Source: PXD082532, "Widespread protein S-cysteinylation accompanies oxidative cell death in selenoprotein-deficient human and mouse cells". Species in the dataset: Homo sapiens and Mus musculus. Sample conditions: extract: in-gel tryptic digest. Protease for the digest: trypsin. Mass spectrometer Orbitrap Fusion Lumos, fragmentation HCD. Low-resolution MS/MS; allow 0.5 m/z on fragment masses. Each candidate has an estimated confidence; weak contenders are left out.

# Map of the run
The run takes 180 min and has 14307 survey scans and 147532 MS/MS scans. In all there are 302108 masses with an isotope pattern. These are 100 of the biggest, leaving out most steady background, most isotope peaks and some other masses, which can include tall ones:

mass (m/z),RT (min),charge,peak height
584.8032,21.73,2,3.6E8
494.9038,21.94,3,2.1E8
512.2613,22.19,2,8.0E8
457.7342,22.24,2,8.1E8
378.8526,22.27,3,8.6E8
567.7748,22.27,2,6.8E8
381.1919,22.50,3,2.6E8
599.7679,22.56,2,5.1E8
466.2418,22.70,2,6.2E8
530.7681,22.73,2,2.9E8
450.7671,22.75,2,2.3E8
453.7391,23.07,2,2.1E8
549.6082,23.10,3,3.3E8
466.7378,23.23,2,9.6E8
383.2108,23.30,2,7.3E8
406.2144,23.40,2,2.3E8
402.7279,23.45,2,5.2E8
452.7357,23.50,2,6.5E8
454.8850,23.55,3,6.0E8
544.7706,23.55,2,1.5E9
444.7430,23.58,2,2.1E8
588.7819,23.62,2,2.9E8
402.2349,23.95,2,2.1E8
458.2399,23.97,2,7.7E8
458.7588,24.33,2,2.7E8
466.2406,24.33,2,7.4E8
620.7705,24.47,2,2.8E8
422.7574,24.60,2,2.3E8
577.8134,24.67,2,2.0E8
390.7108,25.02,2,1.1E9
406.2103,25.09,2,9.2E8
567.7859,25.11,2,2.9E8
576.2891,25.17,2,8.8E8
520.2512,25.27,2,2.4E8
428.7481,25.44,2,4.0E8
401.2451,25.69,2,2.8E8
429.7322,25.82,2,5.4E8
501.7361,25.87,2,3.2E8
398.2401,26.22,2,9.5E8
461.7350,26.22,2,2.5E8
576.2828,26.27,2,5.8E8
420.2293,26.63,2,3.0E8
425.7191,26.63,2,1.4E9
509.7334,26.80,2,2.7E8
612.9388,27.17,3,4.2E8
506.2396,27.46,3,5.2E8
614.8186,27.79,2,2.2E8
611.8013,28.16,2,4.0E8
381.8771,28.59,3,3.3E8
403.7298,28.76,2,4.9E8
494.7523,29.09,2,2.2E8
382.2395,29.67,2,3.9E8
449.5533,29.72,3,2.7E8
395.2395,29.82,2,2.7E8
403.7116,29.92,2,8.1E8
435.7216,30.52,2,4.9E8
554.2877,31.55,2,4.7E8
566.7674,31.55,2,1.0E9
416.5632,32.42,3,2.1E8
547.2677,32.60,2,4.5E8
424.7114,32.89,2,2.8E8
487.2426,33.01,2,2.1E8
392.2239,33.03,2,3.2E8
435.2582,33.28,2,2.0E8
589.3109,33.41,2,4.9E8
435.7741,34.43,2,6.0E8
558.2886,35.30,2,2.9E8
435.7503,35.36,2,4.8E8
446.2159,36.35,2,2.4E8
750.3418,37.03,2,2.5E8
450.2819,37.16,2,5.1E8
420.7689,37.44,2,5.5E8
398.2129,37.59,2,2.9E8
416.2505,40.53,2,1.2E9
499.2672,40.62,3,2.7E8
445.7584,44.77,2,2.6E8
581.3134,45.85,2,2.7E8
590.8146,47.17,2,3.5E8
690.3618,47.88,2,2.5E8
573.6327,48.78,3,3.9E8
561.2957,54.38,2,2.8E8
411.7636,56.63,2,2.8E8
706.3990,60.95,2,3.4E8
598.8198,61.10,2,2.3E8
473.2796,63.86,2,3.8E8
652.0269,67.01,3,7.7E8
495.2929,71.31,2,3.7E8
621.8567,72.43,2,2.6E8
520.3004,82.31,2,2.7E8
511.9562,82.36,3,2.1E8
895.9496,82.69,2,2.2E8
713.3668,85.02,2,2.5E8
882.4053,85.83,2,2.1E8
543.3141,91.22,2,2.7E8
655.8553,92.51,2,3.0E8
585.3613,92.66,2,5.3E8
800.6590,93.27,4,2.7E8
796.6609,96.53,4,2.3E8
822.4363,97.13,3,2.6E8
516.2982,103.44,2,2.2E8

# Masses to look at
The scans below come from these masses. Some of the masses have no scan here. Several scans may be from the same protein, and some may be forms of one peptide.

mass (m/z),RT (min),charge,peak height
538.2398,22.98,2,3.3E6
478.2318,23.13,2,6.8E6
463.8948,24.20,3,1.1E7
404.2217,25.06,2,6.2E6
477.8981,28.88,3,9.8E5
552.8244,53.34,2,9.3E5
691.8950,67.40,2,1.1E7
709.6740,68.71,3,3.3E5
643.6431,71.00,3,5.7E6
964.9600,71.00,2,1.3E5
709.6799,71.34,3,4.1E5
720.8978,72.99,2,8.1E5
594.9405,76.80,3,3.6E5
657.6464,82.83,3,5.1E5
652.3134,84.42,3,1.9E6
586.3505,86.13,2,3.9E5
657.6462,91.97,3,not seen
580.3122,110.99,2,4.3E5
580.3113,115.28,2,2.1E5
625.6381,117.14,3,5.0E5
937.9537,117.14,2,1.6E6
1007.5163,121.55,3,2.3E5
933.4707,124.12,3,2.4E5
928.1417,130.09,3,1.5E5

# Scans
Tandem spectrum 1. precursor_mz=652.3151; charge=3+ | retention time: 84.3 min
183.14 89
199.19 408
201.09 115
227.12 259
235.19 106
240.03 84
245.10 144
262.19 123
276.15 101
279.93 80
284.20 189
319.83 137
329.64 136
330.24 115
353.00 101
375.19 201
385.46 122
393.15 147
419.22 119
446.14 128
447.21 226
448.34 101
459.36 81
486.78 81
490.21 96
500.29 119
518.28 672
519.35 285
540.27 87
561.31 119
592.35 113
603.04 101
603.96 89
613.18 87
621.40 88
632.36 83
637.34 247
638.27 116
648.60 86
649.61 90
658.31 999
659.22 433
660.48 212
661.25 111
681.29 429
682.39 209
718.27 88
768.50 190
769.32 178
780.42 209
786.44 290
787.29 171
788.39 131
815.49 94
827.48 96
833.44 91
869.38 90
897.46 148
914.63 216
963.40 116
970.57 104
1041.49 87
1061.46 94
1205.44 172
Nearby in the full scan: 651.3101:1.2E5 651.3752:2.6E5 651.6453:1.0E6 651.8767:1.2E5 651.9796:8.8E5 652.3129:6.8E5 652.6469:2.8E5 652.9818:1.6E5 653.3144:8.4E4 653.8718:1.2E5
Top candidate: (+26.02)-SLGYAYVNFQQPADAER
Posterior probability: 0.90
Alternatives: none found
Peak annotations: 199.19 (a2) | 227.12 (b2) | 284.20 (b3) | 329.64 (y6²⁺) | 375.19 (y3) | 419.22 (a4) | 447.21 (b4) | 490.21 (y4) | 500.29 (b5-H2O) | 518.28 (b5) | 519.35 (b5 iso1) | 561.31 (y5) | 649.61 (b11²⁺) | 658.31 (y6) | 659.22 (y6 iso1) | 681.29 (b6) | 682.39 (b6 iso1) | 780.42 (b7) | 786.44 (y7) | 787.29 (y7 iso1) | 897.46 (y8-NH3) | 1041.49 (b9) | 1061.46 (y9)

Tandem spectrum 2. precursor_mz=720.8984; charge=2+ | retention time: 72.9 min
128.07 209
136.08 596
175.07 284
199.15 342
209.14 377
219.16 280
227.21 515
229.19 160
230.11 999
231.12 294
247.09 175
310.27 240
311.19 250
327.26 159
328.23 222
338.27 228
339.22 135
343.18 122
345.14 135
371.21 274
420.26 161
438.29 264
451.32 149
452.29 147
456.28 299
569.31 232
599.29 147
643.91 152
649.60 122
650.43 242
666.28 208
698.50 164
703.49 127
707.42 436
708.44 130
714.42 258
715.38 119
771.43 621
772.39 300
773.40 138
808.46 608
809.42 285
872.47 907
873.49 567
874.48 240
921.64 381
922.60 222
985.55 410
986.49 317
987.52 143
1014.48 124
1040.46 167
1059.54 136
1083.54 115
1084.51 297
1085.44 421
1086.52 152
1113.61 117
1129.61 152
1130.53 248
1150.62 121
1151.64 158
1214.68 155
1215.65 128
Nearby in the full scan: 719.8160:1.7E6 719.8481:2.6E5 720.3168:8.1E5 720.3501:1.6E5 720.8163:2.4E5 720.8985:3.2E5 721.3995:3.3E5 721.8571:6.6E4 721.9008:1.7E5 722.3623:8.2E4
Top candidate: (+42.01)-LATQLTGPVM(+15.99)PVR
Posterior probability: 0.80
Alternatives: none found
Peak annotations: 128.07 (a1) | 175.07 (y1) | 199.15 (a2) | 209.14 (b2-H2O) | 227.21 (b2) | 310.27 (b3-H2O) | 328.23 (b3) | 371.21 (y3) | 438.29 (b4-H2O) | 456.28 (b4) | 569.31 (b5) | 714.42 (y6) | 715.38 (y6 iso1) | 771.43 (y7) | 772.39 (y7 iso1) | 872.47 (y8) | 873.49 (y8 iso1) | 985.55 (y9) | 986.49 (y9 iso1) | 1113.61 (y10) | 1150.62 (b11-NH3) | 1214.68 (y11) | 1215.65 (y11 iso1)

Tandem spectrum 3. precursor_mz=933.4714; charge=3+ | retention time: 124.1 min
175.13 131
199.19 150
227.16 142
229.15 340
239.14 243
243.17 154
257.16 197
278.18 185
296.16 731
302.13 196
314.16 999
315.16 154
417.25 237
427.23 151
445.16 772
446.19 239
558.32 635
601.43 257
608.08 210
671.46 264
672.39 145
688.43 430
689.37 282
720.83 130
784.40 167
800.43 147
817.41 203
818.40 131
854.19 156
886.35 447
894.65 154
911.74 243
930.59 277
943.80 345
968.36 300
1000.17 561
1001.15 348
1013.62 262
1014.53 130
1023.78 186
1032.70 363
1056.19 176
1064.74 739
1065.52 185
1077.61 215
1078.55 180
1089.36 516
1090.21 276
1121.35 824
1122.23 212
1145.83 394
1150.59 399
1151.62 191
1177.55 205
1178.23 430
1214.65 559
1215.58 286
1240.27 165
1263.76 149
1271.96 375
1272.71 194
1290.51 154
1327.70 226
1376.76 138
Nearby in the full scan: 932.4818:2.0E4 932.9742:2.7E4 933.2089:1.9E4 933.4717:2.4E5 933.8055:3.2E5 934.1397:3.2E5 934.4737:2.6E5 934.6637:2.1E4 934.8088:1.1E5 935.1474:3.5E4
Top candidate: (+42.01)-ITGMLLEIDNSELLHM(+15.99)LESPESLR
Posterior probability: 0.85
Alternatives: none found
Peak annotations: 175.13 (y1) | 229.15 (a2) | 239.14 (b2-H2O) | 257.16 (b2) | 314.16 (b3) | 417.25 (a4) | 427.23 (b4-H2O) | 445.16 (b4) | 446.19 (b4 iso1) | 558.32 (b5) | 601.43 (y5) | 608.08 (y10²⁺) | 671.46 (b6) | 672.39 (b6 iso1) | 688.43 (y6) | 720.83 (y12²⁺) | 800.43 (b7) | 817.41 (y7) | 818.40 (y7 iso1) | 886.35 (y15²⁺) | 930.59 (y8) | 943.80 (y16²⁺) | 1000.17 (y17²⁺) | 1056.19 (b18²⁺) | 1064.74 (y18²⁺) | 1077.61 (y9) | 1078.55 (y9 iso1) | 1121.35 (y19²⁺) | 1177.55 (y20²⁺) | 1214.65 (y10) | 1215.58 (y10 iso1) | 1271.96 (y22²⁺) | 1327.70 (y11)

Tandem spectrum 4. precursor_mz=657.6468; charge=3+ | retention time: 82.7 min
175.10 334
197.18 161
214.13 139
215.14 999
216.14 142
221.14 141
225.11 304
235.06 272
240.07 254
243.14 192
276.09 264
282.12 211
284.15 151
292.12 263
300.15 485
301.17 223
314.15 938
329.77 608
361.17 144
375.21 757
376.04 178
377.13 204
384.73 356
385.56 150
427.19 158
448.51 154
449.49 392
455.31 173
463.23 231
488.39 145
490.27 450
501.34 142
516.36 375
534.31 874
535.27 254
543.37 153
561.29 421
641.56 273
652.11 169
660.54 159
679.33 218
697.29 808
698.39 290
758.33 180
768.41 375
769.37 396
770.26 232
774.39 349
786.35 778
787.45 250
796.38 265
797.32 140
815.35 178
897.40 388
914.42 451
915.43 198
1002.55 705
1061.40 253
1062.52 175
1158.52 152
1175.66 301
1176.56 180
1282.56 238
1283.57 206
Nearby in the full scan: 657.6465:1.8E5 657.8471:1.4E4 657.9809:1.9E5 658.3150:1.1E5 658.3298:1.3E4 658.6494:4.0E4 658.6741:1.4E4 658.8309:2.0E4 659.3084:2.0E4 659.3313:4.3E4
Relative to scan 1, this peptide measures about 16.00 Da heavier. Shared peaks include that scan's y3, y4, y5, y6²⁺, y7 and y9. Shifted by that mass: scan 1's b2 to 243.14, b3 to 300.15, b4 to 463.23, b5 to 534.31, b6 to 697.29.
Top candidate: (+42.01)-SLGYAYVNFQQPADAER
Posterior probability: 0.80
Alternatives: none found
Peak annotations: 175.10 (y1) | 215.14 (a2) | 225.11 (b2-H2O) | 243.14 (b2) | 282.12 (b3-H2O) | 300.15 (b3) | 329.77 (y6²⁺) | 375.21 (y3) | 376.04 (y3 iso1) | 463.23 (b4) | 490.27 (y4) | 534.31 (b5) | 535.27 (b5 iso1) | 561.29 (y5) | 679.33 (b6-H2O) | 697.29 (b6) | 698.39 (b6 iso1) | 768.41 (y7-H2O or a7) | 769.37 (y7-NH3) | 770.26 (y7-NH3 iso1) | 786.35 (y7) | 787.45 (y7 iso1) | 796.38 (b7) | 797.32 (b7 iso1) | 914.42 (y8) | 915.43 (y8 iso1) | 1061.40 (y9) | 1062.52 (y9 iso1) | 1158.52 (y10-NH3) | 1175.66 (y10) | 1176.56 (y10 iso1)

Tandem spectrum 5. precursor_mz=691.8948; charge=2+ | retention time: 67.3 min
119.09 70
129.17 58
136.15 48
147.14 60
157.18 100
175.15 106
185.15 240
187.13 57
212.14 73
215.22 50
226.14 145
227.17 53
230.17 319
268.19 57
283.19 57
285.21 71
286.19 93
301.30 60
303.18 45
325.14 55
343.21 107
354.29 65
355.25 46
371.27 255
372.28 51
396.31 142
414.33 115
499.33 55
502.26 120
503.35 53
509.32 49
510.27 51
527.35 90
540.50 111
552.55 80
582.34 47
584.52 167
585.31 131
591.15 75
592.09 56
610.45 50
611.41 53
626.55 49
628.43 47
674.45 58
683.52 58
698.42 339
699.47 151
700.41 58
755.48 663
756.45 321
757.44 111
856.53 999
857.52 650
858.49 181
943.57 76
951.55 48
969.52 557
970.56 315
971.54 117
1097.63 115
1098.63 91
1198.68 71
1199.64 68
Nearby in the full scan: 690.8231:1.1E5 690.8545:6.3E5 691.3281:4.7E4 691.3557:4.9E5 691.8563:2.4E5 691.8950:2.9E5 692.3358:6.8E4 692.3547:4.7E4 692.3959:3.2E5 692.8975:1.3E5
Top candidate: LATQLTGPVMPVR
Posterior probability: 0.99
Alternatives: none found
Peak annotations: 157.18 (a2) | 175.15 (y1) | 185.15 (b2) | 268.19 (b3-H2O) | 286.19 (b3) | 354.29 (y3-NH3) | 371.27 (y3) | 372.28 (y3 iso1) | 396.31 (b4-H2O) | 414.33 (b4) | 499.33 (a5) | 502.26 (y4) | 503.35 (y4 iso1) | 509.32 (b5-H2O) | 510.27 (b5-NH3) | 527.35 (b5) | 540.50 (y10-H2O²⁺) | 610.45 (b6-H2O) | 611.41 (b6-NH3) | 628.43 (b6) | 698.42 (y6) | 699.47 (y6 iso1) | 755.48 (y7) | 756.45 (y7 iso1) | 856.53 (y8) | 857.52 (y8 iso1) | 951.55 (y9-H2O) | 969.52 (y9) | 970.56 (y9 iso1) | 1097.63 (y10) | 1098.63 (y10 iso1) | 1198.68 (y11)

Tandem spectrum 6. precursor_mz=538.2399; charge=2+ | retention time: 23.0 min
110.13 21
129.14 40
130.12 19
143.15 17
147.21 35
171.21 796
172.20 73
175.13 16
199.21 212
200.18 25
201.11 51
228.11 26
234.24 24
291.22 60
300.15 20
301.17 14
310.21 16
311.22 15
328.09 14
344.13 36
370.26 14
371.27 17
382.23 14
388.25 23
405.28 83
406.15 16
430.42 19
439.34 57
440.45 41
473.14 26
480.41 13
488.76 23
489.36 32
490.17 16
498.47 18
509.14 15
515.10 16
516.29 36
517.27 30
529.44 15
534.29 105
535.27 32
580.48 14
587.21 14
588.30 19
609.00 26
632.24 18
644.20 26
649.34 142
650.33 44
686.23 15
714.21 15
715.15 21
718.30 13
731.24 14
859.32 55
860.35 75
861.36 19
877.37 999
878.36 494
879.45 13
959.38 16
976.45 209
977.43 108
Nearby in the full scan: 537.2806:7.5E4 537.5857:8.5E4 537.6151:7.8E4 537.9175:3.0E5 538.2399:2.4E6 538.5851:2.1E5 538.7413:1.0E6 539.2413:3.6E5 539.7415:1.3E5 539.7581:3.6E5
Top candidate: VVC(+125.05)DENGSK
Posterior probability: 0.99
Alternatives: none found
Peak annotations: 129.14 (y1-H2O) | 147.21 (y1) | 171.21 (a2) | 199.21 (b2) | 234.24 (y2) | 291.22 (y3) | 388.25 (y4-NH3) | 405.28 (y4) | 406.15 (y4 iso1) | 439.34 (y7²⁺) | 488.76 (y8²⁺) | 516.29 (y5-H2O) | 534.29 (y5) | 535.27 (y5 iso1) | 649.34 (y6) | 650.33 (y6 iso1) | 859.32 (y7-H2O) | 860.35 (y7-NH3) | 861.36 (y7-NH3 iso1) | 877.37 (y7) | 878.36 (y7 iso1) | 976.45 (y8) | 977.43 (y8 iso1)

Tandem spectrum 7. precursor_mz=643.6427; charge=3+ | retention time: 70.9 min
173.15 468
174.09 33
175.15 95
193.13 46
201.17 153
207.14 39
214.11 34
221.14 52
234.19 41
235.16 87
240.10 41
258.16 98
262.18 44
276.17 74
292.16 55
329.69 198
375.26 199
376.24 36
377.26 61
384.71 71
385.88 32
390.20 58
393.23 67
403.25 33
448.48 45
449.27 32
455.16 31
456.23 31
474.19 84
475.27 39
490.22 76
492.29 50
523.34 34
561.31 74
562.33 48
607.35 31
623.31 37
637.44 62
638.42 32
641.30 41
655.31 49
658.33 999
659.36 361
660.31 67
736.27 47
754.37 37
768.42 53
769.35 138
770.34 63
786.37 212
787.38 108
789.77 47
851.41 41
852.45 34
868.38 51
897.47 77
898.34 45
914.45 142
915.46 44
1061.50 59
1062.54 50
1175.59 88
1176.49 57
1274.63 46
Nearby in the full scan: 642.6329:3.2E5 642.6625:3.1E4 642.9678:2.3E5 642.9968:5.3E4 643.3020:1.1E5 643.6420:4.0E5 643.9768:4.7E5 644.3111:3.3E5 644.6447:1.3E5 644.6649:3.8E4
Relative to scan 1, the neutral mass is about 26.02 Da lighter. Recurring here: scan 1's y3, y4, y5, y6, y6²⁺, y7 and y9. Moved by the same mass: that scan's b2 to 201.17, b3 to 258.16, b5 to 492.29, b6 to 655.31, b7 to 754.37.
Top candidate: SLGYAYVNFQQPADAER
Posterior probability: 0.99
Alternatives: none found
Peak annotations: 173.15 (a2) | 175.15 (y1) | 201.17 (b2) | 258.16 (b3) | 329.69 (y6²⁺) | 375.26 (y3) | 376.24 (y3 iso1) | 403.25 (b4-H2O) | 474.19 (b5-H2O) | 490.22 (y4) | 492.29 (b5) | 561.31 (y5) | 641.30 (y6-NH3) | 655.31 (b6) | 658.33 (y6) | 659.36 (y6 iso1) | 754.37 (b7) | 768.42 (y7-H2O) | 769.35 (y7-NH3 or b14-H2O²⁺) | 786.37 (y7) | 787.38 (y7 iso1) | 851.41 (b8-NH3) | 868.38 (b8) | 897.47 (y8-NH3) | 898.34 (y8-NH3 iso1) | 914.45 (y8) | 915.46 (y8 iso1) | 1061.50 (y9) | 1062.54 (y9 iso1) | 1175.59 (y10) | 1176.49 (y10 iso1) | 1274.63 (y11)

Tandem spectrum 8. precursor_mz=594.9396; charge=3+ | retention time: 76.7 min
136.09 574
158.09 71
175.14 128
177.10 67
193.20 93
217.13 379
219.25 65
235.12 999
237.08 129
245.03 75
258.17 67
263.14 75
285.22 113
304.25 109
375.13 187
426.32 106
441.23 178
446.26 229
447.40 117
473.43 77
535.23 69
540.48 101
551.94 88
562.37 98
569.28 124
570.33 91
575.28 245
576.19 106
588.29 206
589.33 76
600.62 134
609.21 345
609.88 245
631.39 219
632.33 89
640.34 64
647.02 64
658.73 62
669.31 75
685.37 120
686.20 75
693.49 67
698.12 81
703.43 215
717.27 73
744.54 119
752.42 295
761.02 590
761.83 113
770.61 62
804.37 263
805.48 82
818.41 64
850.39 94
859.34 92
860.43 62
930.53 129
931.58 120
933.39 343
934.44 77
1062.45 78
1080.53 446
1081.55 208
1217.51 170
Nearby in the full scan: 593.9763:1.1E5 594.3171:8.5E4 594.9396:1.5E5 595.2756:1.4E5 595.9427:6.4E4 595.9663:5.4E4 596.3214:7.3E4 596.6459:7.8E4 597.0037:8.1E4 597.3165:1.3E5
Top candidate: (+42.01)-GYGFVHFETQEAAER
Posterior probability: 0.80
Alternatives: none found
Peak annotations: 136.09 (Imm-Y) | 158.09 (y1-NH3) | 175.14 (y1) | 235.12 (a2) | 245.03 (b2-H2O) | 263.14 (b2) | 304.25 (y2) | 375.13 (y3) | 446.26 (y4) | 575.28 (y5) | 576.19 (y5 iso1) | 609.21 (y10²⁺) | 658.73 (y11²⁺) | 669.31 (b11²⁺) | 685.37 (b6-H2O or y6-H2O) | 703.43 (y6 or b6) | 761.02 (y13²⁺) | 804.37 (y7) | 805.48 (y7 iso1) | 850.39 (b7) | 933.39 (y8) | 934.44 (y8 iso1) | 1080.53 (y9 or b9) | 1217.51 (y10)

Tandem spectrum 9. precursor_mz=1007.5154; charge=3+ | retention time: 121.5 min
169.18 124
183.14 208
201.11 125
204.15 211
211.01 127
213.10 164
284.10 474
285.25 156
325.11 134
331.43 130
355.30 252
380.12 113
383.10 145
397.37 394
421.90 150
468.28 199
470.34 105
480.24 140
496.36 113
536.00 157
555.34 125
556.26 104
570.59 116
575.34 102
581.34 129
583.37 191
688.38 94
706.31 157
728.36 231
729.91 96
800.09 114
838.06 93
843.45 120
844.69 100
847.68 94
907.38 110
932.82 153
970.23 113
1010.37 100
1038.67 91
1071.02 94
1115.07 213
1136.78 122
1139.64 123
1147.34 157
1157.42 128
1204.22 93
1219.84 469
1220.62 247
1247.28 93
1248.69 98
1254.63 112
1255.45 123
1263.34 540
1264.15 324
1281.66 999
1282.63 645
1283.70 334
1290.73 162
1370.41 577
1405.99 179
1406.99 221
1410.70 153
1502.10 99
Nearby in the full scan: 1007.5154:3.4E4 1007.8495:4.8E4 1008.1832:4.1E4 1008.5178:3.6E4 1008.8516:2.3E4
Top candidate: LPADVSPINYSLC(+125.05)LKPDLLDFTFEGK
Posterior probability: 0.99
Alternatives: none found
Peak annotations: 183.14 (a2) | 204.15 (y2) | 397.37 (b4 or b8²⁺) | 468.28 (a5) | 480.24 (y4) | 496.36 (b5) | 555.34 (a6) | 581.34 (y5) | 583.37 (b6) | 728.36 (y6) | 843.45 (y7) | 907.38 (b9) | 932.82 (y15²⁺) | 1139.64 (b11-H2O) | 1147.34 (b20²⁺) | 1219.84 (y20²⁺) | 1263.34 (y21²⁺) | 1281.66 (y11) | 1282.63 (y11 iso1) | 1370.41 (y23²⁺) | 1405.99 (y24²⁺)

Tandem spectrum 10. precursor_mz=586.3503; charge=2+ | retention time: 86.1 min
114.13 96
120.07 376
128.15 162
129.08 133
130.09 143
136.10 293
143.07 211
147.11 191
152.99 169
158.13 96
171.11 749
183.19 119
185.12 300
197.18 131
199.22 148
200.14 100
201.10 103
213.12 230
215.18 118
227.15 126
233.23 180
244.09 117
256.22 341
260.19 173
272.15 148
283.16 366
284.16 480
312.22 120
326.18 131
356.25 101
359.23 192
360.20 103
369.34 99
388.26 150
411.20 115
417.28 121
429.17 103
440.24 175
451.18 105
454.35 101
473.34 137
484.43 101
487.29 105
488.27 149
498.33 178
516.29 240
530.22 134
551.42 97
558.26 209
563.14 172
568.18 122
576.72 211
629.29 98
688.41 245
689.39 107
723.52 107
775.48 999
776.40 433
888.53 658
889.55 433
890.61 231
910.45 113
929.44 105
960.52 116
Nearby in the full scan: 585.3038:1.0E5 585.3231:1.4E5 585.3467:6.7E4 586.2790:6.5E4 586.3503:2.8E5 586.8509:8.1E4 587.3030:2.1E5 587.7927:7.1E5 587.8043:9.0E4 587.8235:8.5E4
Top candidate: (+42.01)-AGIISTVEVLK
Posterior probability: 0.80
Alternatives: none found
Peak annotations: 114.13 (b1) | 130.09 (y1-NH3) | 143.07 (a2) | 147.11 (y1) | 152.99 (b2-H2O) | 171.11 (b2) | 256.22 (a3) | 260.19 (y2) | 284.16 (b3) | 359.23 (y3) | 369.34 (a4) | 388.26 (y7²⁺) | 488.27 (y4) | 688.41 (y6) | 689.39 (y6 iso1) | 775.48 (y7) | 776.40 (y7 iso1) | 888.53 (y8) | 889.55 (y8 iso1)

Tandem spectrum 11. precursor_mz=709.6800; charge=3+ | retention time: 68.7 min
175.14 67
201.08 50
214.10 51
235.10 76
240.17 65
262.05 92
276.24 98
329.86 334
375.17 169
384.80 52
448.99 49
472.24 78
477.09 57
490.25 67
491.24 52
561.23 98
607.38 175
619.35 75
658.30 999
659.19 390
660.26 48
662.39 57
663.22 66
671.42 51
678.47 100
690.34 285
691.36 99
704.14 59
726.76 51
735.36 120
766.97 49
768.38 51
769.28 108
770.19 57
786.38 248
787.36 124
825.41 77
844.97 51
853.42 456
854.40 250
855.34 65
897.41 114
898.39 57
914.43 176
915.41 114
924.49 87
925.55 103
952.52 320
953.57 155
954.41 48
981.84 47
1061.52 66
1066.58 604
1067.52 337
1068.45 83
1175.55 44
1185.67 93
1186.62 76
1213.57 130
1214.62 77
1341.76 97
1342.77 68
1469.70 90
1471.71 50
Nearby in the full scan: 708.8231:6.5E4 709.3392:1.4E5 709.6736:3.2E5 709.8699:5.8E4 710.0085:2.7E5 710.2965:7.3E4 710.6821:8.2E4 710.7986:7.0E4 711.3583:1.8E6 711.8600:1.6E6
Top candidate: (+42.01)-RSLGYAYVNFQQPADAER
Posterior probability: 0.25
Alternatives: none found
Peak annotations: 175.14 (y1) | 329.86 (y6²⁺) | 375.17 (y3) | 472.24 (y4-H2O) | 490.25 (y4) | 561.23 (y5) | 607.38 (b10²⁺) | 619.35 (b5) | 658.30 (y6) | 659.19 (y6 iso1) | 671.42 (b11²⁺) | 690.34 (b6) | 691.36 (b6 iso1) | 735.36 (b12²⁺) | 768.38 (y7-H2O) | 769.28 (y7-NH3) | 770.19 (y7-NH3 iso1) | 786.38 (y7) | 787.36 (y7 iso1) | 825.41 (a7) | 853.42 (b7) | 854.40 (b7 iso1) | 897.41 (y8-NH3) | 898.39 (y8-NH3 iso1) | 914.43 (y8) | 915.41 (y8 iso1) | 924.49 (a8) | 952.52 (b8) | 953.57 (b8 iso1) | 1061.52 (y9) | 1066.58 (b9) | 1067.52 (b9 iso1) | 1175.55 (y10) | 1213.57 (b10) | 1214.62 (b10 iso1) | 1341.76 (b11) | 1342.77 (b11 iso1) | 1469.70 (b12)

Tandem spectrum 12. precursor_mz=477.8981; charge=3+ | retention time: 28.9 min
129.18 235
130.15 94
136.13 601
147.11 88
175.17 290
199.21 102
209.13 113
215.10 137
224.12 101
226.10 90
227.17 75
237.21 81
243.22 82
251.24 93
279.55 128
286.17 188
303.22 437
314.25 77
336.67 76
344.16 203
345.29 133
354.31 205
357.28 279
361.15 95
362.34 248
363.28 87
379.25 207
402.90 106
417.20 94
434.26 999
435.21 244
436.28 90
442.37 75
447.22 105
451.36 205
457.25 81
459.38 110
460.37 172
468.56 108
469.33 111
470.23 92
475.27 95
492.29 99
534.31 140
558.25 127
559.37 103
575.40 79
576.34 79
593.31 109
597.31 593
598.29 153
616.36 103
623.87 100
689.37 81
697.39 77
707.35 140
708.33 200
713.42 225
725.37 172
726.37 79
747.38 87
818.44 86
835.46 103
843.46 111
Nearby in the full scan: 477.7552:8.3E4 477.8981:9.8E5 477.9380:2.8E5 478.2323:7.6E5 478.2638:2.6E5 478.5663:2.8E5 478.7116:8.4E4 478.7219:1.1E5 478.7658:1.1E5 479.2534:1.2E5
Top candidate: (+42.01)-QAHLTNQYMQR
Posterior probability: 0.75
Alternatives: none found
Peak annotations: 136.13 (Imm-Y) | 175.17 (y1) | 224.12 (b2-H2O) | 286.17 (y2-NH3) | 303.22 (y2) | 354.31 (b6²⁺) | 379.25 (b3) | 417.20 (y3-NH3) | 434.26 (y3) | 435.21 (y3 iso1) | 475.27 (b4-NH3) | 492.29 (b4) | 575.40 (b5-H2O) | 576.34 (b5-NH3) | 593.31 (b5) | 597.31 (y4) | 598.29 (y4 iso1) | 689.37 (b6-H2O) | 707.35 (b6) | 725.37 (y5) | 726.37 (y5 iso1) | 835.46 (b7)

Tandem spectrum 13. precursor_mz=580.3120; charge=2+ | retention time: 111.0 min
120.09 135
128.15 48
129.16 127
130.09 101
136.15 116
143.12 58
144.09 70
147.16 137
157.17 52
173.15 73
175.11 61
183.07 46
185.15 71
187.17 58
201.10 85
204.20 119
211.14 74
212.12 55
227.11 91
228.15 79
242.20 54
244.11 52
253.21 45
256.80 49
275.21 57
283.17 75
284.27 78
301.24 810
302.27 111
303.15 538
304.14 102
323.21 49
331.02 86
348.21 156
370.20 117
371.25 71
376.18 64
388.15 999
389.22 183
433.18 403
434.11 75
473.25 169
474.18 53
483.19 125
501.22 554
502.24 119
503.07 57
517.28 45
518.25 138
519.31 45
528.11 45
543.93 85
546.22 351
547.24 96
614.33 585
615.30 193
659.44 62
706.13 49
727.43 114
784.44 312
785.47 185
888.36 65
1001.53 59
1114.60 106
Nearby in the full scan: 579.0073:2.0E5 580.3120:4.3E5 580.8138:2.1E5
Top candidate: C(+125.05)FGLLLSPGK
Posterior probability: 0.99
Alternatives: none found
Peak annotations: 120.09 (Imm-F) | 129.16 (y1-H2O) | 147.16 (y1) | 187.17 (y2-NH3) | 201.10 (a1) | 204.20 (y2) | 283.17 (y3-H2O) | 301.24 (y3) | 348.21 (a2) | 370.20 (y4-H2O) | 376.18 (b2) | 388.15 (y4) | 389.22 (y4 iso1) | 433.18 (b3) | 434.11 (b3 iso1) | 483.19 (y5-H2O) | 501.22 (y5) | 502.24 (y5 iso1) | 518.25 (a4) | 528.11 (b4-H2O) | 546.22 (b4) | 547.24 (b4 iso1) | 614.33 (y6) | 615.30 (y6 iso1) | 659.44 (b5) | 727.43 (y7) | 784.44 (y8) | 785.47 (y8 iso1)

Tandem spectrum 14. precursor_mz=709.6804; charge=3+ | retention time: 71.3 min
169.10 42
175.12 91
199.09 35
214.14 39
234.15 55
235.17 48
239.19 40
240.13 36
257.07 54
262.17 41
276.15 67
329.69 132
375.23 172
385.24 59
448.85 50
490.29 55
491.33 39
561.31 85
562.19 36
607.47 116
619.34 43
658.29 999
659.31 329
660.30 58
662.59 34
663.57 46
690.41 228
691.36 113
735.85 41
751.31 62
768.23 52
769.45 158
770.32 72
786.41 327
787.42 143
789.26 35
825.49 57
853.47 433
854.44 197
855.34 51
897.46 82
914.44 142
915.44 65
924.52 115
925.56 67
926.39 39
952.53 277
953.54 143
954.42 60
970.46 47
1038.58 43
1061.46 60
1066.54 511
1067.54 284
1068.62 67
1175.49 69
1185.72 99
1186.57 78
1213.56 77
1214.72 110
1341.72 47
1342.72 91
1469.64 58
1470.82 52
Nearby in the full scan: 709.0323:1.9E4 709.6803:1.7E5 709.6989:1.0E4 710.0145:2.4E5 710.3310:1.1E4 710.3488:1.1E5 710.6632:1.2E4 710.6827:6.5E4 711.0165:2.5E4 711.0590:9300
Against scan 7, the neutral mass is about 198.11 Da heavier. The peaks in common include scan 7's y4, y5, y6, y6²⁺, y7, y8, y9 and y10. Shifted by that mass: that scan's b5 to 690.41 (b6 here), b6 to 853.47 (b7 here), b7 to 952.53 (b8 here), b8 to 1066.54 (b9 here).
Top candidate: (+42.01)-RSLGYAYVNFQQPADAER
Posterior probability: 0.60
Alternatives: none found
Peak annotations: 175.12 (y1) | 199.09 (b1) | 329.69 (y6²⁺) | 375.23 (y3) | 490.29 (y4) | 561.31 (y5) | 562.19 (y5 iso1) | 607.47 (b10²⁺) | 619.34 (b5) | 658.29 (y6) | 659.31 (y6 iso1) | 690.41 (b6) | 691.36 (b6 iso1) | 769.45 (y7-NH3) | 770.32 (y7-NH3 iso1) | 786.41 (y7) | 787.42 (y7 iso1) | 825.49 (a7) | 853.47 (b7) | 854.44 (b7 iso1) | 897.46 (y8-NH3) | 914.44 (y8) | 915.44 (y8 iso1) | 924.52 (a8) | 952.53 (b8) | 953.54 (b8 iso1) | 1061.46 (y9) | 1066.54 (b9) | 1067.54 (b9 iso1) | 1175.49 (y10) | 1213.56 (b10) | 1341.72 (b11) | 1469.64 (b12) | 1470.82 (b12 iso1)

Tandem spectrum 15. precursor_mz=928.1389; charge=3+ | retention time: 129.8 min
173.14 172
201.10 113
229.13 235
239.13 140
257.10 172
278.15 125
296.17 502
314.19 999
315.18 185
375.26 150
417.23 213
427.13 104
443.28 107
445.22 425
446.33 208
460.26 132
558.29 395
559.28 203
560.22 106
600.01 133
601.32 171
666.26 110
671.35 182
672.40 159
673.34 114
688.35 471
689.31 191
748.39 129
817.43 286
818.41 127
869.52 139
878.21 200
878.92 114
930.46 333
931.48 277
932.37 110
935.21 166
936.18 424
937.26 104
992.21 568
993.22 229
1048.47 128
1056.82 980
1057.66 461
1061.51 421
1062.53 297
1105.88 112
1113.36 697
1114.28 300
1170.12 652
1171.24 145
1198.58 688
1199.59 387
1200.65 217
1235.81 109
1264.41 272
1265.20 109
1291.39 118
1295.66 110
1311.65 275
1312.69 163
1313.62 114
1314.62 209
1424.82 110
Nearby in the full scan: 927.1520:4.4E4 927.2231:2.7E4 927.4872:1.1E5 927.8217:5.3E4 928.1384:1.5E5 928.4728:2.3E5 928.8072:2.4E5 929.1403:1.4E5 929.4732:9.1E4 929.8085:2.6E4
Relative to scan 3, the neutral mass is about 16.00 Da lighter. Shared peaks include scan 3's b2, b3, b4, b5, y5, y6, y7 and y8. Moved by the same mass, divided by the ion's charge: scan 3's y9 to 1061.51, y10 to 1198.58, y10²⁺ to 600.01, y11 to 1311.65, y15²⁺ to 878.21.
Top candidate: (+42.01)-ITGMLLEIDNSELLHMLESPESLR
Posterior probability: 0.85
Alternatives: none found
Peak annotations: 229.13 (a2) | 239.13 (b2-H2O) | 257.10 (b2) | 296.17 (b3-H2O) | 314.19 (b3) | 375.26 (y3) | 417.23 (a4) | 427.13 (b4-H2O) | 445.22 (b4) | 558.29 (b5) | 600.01 (y10²⁺) | 601.32 (y5) | 671.35 (b6 or y6-NH3) | 688.35 (y6) | 689.31 (y6 iso1) | 817.43 (y7) | 818.41 (y7 iso1) | 878.21 (y15²⁺) | 930.46 (y8) | 992.21 (y17²⁺) | 1056.82 (y18²⁺) | 1061.51 (y9) | 1062.53 (y9 iso1) | 1113.36 (y19²⁺) | 1198.58 (y10) | 1199.59 (y10 iso1) | 1295.66 (b23-H2O²⁺) | 1311.65 (y11) | 1312.69 (y11 iso1) | 1314.62 (y23²⁺) | 1424.82 (y12)

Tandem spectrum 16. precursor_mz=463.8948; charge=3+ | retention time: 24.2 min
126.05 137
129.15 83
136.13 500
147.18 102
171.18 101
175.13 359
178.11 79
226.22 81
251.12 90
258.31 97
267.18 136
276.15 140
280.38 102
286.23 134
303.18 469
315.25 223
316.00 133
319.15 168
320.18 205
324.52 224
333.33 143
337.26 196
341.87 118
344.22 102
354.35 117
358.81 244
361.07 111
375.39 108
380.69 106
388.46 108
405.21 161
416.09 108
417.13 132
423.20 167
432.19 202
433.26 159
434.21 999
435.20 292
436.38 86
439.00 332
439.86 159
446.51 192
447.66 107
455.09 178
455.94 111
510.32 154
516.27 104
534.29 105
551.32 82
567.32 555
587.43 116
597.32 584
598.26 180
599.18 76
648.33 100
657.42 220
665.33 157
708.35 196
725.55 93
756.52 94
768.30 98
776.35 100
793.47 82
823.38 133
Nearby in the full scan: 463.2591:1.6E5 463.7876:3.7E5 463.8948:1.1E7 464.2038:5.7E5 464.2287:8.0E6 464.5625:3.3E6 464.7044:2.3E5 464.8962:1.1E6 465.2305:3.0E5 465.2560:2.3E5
Top candidate: QAHLTNQYMQR
Posterior probability: 0.99
Alternatives: none found
Peak annotations: 136.13 (Imm-Y) | 175.13 (y1) | 276.15 (b5²⁺) | 303.18 (y2) | 319.15 (b3-H2O) | 320.18 (b3-NH3) | 333.33 (b6²⁺) | 337.26 (b3) | 434.21 (y3) | 435.20 (y3 iso1) | 551.32 (b5) | 597.32 (y4) | 598.26 (y4 iso1) | 665.33 (b6) | 793.47 (b7)

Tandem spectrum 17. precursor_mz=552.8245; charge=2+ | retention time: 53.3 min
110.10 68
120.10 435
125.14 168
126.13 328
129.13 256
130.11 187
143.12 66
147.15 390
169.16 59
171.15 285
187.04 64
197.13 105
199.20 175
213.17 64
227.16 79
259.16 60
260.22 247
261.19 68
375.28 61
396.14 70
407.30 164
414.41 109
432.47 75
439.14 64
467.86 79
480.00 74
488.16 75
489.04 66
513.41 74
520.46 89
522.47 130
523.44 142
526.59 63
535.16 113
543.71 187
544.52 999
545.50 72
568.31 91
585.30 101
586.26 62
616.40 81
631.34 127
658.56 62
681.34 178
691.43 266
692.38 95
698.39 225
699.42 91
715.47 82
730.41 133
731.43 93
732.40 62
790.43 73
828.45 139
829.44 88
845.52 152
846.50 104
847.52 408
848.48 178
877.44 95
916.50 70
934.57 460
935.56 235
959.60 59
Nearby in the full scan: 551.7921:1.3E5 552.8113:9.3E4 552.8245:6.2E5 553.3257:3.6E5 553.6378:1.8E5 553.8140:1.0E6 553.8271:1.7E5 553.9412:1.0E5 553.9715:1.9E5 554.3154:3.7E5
Top candidate: (+42.01)-KSGVGNIFIK
Posterior probability: 0.90
Alternatives: none found
Peak annotations: 120.10 (Imm-F) | 129.13 (y1-H2O) | 143.12 (a1) | 147.15 (y1) | 171.15 (b1) | 260.22 (y2) | 407.30 (y3) | 414.41 (b4 or b8-H2O²⁺) | 467.86 (y9²⁺) | 520.46 (y4) | 543.71 (precursor-H2O²⁺) | 568.31 (b6-NH3) | 585.30 (b6) | 616.40 (y5-H2O) | 681.34 (b7-NH3) | 691.43 (y6) | 692.38 (y6 iso1) | 698.39 (b7) | 699.42 (b7 iso1) | 790.43 (y7) | 828.45 (b8-NH3) | 829.44 (b8-NH3 iso1) | 845.52 (b8) | 846.50 (b8 iso1) | 847.52 (y8) | 848.48 (y8 iso1) | 916.50 (y9-H2O) | 934.57 (y9) | 935.56 (y9 iso1)

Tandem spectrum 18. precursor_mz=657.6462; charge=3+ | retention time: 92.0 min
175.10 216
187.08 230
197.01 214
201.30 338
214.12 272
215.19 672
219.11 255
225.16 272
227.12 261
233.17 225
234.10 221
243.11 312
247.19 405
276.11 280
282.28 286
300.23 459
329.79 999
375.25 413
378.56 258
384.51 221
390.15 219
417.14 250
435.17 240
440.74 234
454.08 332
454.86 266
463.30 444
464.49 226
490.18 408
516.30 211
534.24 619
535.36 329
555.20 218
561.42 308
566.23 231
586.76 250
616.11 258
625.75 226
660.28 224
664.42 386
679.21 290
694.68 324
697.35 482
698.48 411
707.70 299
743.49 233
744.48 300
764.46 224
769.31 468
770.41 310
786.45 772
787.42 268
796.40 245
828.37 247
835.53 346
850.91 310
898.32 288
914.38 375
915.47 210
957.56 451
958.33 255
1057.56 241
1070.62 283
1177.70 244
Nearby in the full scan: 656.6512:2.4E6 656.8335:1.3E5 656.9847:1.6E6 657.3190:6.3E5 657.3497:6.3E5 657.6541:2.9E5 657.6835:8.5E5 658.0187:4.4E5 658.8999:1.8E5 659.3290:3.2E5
Compared with scan 7, this peptide measures about 42.01 Da heavier. Recurring here: that scan's y1, y3, y4, y5, y6²⁺, y7 and y8. Moved by the same mass: that scan's b2 to 243.11, b3 to 300.23, b5 to 534.24, b6 to 697.35, b7 to 796.40.
Top candidate: (+42.01)-SLGYAYVNFQQPADAER
Posterior probability: 0.85
Alternatives: none found
Peak annotations: 175.10 (y1) | 215.19 (a2) | 225.16 (b2-H2O) | 243.11 (b2) | 282.28 (b3-H2O) | 300.23 (b3) | 329.79 (y6²⁺) | 375.25 (y3) | 463.30 (b4) | 490.18 (y4) | 516.30 (b5-H2O) | 534.24 (b5) | 561.42 (y5) | 697.35 (b6) | 786.45 (y7) | 787.42 (y7 iso1) | 796.40 (b7) | 914.38 (y8) | 915.47 (y8 iso1) | 1057.56 (b9)

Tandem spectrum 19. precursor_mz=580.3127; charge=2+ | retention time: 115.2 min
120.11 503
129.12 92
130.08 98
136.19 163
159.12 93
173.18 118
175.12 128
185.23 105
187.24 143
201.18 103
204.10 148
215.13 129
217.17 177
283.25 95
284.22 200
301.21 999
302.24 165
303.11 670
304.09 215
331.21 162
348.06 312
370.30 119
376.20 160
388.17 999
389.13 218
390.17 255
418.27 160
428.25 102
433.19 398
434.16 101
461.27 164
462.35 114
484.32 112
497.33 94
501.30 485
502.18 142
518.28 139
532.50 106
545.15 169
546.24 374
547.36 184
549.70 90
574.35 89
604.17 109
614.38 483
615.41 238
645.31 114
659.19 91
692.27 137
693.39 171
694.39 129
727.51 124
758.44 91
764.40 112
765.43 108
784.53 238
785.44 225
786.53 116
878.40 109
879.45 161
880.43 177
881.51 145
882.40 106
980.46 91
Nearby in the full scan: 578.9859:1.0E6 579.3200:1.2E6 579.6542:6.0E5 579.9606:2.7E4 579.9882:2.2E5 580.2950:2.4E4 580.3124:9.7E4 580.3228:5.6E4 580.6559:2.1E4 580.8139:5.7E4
The same precursor as scan 13, but 4 min later. Shared peaks include scan 13's b4, y2, y3, y4, y5, y6, y7 and y8.
Top candidate: C(+125.05)FGLLLSPGK
Posterior probability: 0.99
Alternatives: none found
Peak annotations: 120.11 (Imm-F) | 129.12 (y1-H2O) | 130.08 (y1-NH3) | 204.10 (y2) | 301.21 (y3) | 348.06 (a2) | 376.20 (b2) | 388.17 (y4) | 389.13 (y4 iso1) | 433.19 (b3) | 434.16 (b3 iso1) | 484.32 (y5-NH3) | 501.30 (y5) | 502.18 (y5 iso1) | 518.28 (a4) | 546.24 (b4) | 614.38 (y6) | 615.41 (y6 iso1) | 727.51 (y7) | 784.53 (y8)

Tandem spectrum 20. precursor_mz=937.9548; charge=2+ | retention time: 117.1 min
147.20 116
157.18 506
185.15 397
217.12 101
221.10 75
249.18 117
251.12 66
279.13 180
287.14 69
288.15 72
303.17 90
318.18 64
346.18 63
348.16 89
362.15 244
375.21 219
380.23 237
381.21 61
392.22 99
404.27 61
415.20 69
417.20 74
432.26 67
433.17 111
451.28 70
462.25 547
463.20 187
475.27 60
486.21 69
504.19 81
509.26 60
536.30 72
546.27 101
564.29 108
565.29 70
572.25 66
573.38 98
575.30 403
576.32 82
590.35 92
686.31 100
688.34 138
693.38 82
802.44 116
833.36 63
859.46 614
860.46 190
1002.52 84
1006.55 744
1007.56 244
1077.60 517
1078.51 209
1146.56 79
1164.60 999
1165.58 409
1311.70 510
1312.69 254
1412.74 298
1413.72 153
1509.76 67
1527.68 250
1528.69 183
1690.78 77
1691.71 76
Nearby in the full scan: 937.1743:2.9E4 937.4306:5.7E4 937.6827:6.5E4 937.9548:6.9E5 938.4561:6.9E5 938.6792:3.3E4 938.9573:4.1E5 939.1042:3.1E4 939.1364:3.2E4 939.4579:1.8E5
Top candidate: ALYDTFSAFGNILSC(+125.05)K
Posterior probability: 0.99
Alternatives: none found
Peak annotations: 147.20 (y1) | 157.18 (a2) | 185.15 (b2) | 348.16 (b3) | 375.21 (y2) | 462.25 (y3) | 463.20 (b4) | 504.19 (y8²⁺) | 536.30 (a5) | 546.27 (b5-H2O) | 564.29 (b5) | 575.30 (y4) | 576.32 (y4 iso1) | 688.34 (y5) | 693.38 (b6-H2O) | 802.44 (y6) | 859.46 (y7) | 860.46 (y7 iso1) | 1006.55 (y8) | 1007.56 (y8 iso1) | 1077.60 (y9) | 1078.51 (y9 iso1) | 1146.56 (y10-H2O) | 1164.60 (y10) | 1165.58 (y10 iso1) | 1311.70 (y11) | 1312.69 (y11 iso1) | 1412.74 (y12) | 1509.76 (y13-H2O) | 1527.68 (y13) | 1528.69 (y13 iso1) | 1690.78 (y14) | 1691.71 (y14 iso1)

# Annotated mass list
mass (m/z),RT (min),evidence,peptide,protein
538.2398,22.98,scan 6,VVC(+125.05)DENGSK,PABPC1 (or a close relative)
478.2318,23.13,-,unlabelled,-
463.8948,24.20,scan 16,QAHLTNQYMQR,PABPC1
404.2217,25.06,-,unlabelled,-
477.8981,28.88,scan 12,(+42.01)-QAHLTNQYMQR (uncertain),"PABPC1, if the peptide is right"
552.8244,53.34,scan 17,(+42.01)-KSGVGNIFIK,PABPC1 (or a close relative)
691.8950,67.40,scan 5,LATQLTGPVMPVR,RPL13
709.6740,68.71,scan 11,(+42.01)-RSLGYAYVNFQQPADAER (only a guess),"PABPC1 (or a close relative), if the peptide is right"
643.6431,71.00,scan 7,SLGYAYVNFQQPADAER,PABPC1 (or a close relative)
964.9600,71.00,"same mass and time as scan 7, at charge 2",SLGYAYVNFQQPADAER,PABPC1 (or a close relative)
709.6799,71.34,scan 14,(+42.01)-RSLGYAYVNFQQPADAER (uncertain),"PABPC1 (or a close relative), if the peptide is right"
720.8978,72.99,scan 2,(+42.01)-LATQLTGPVM(+15.99)PVR (uncertain),"RPL13, if the peptide is right"
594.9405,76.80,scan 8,(+42.01)-GYGFVHFETQEAAER (uncertain),"PABPC1, if the peptide is right"
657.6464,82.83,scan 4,(+42.01)-SLGYAYVNFQQPADAER (uncertain),"PABPC1 (or a close relative), if the peptide is right"
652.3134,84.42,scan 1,(+26.02)-SLGYAYVNFQQPADAER,PABPC1 (or a close relative)
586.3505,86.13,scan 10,(+42.01)-AGIISTVEVLK (uncertain),"NPEPPS, if the peptide is right"
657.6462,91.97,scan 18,(+42.01)-SLGYAYVNFQQPADAER,PABPC1 (or a close relative)
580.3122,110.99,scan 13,C(+125.05)FGLLLSPGK,RABGAP1
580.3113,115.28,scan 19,C(+125.05)FGLLLSPGK,RABGAP1
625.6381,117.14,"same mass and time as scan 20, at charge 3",ALYDTFSAFGNILSC(+125.05)K,PABPC1 (or a close relative)
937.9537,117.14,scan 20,ALYDTFSAFGNILSC(+125.05)K,PABPC1 (or a close relative)
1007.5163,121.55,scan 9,LPADVSPINYSLC(+125.05)LKPDLLDFTFEGK,NPEPPS
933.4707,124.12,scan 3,(+42.01)-ITGMLLEIDNSELLHM(+15.99)LESPESLR,PABPC1 (or a close relative)
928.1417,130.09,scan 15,(+42.01)-ITGMLLEIDNSELLHMLESPESLR,PABPC1 (or a close relative)

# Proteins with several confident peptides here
- Scans 1, 3, 6, 7, 15, 16, 17, 18 and 20: 6 peptides of Polyadenylate-binding protein 1 (PABPC1, P11940, Homo sapiens). These scans cover residues 51-67, 95-104, 114-138, 375-385 and 581-604 of its 636 residues. 5 of the peptides could also come from a close relative. Scans 4, 8, 11, 12 and 14 may belong here too.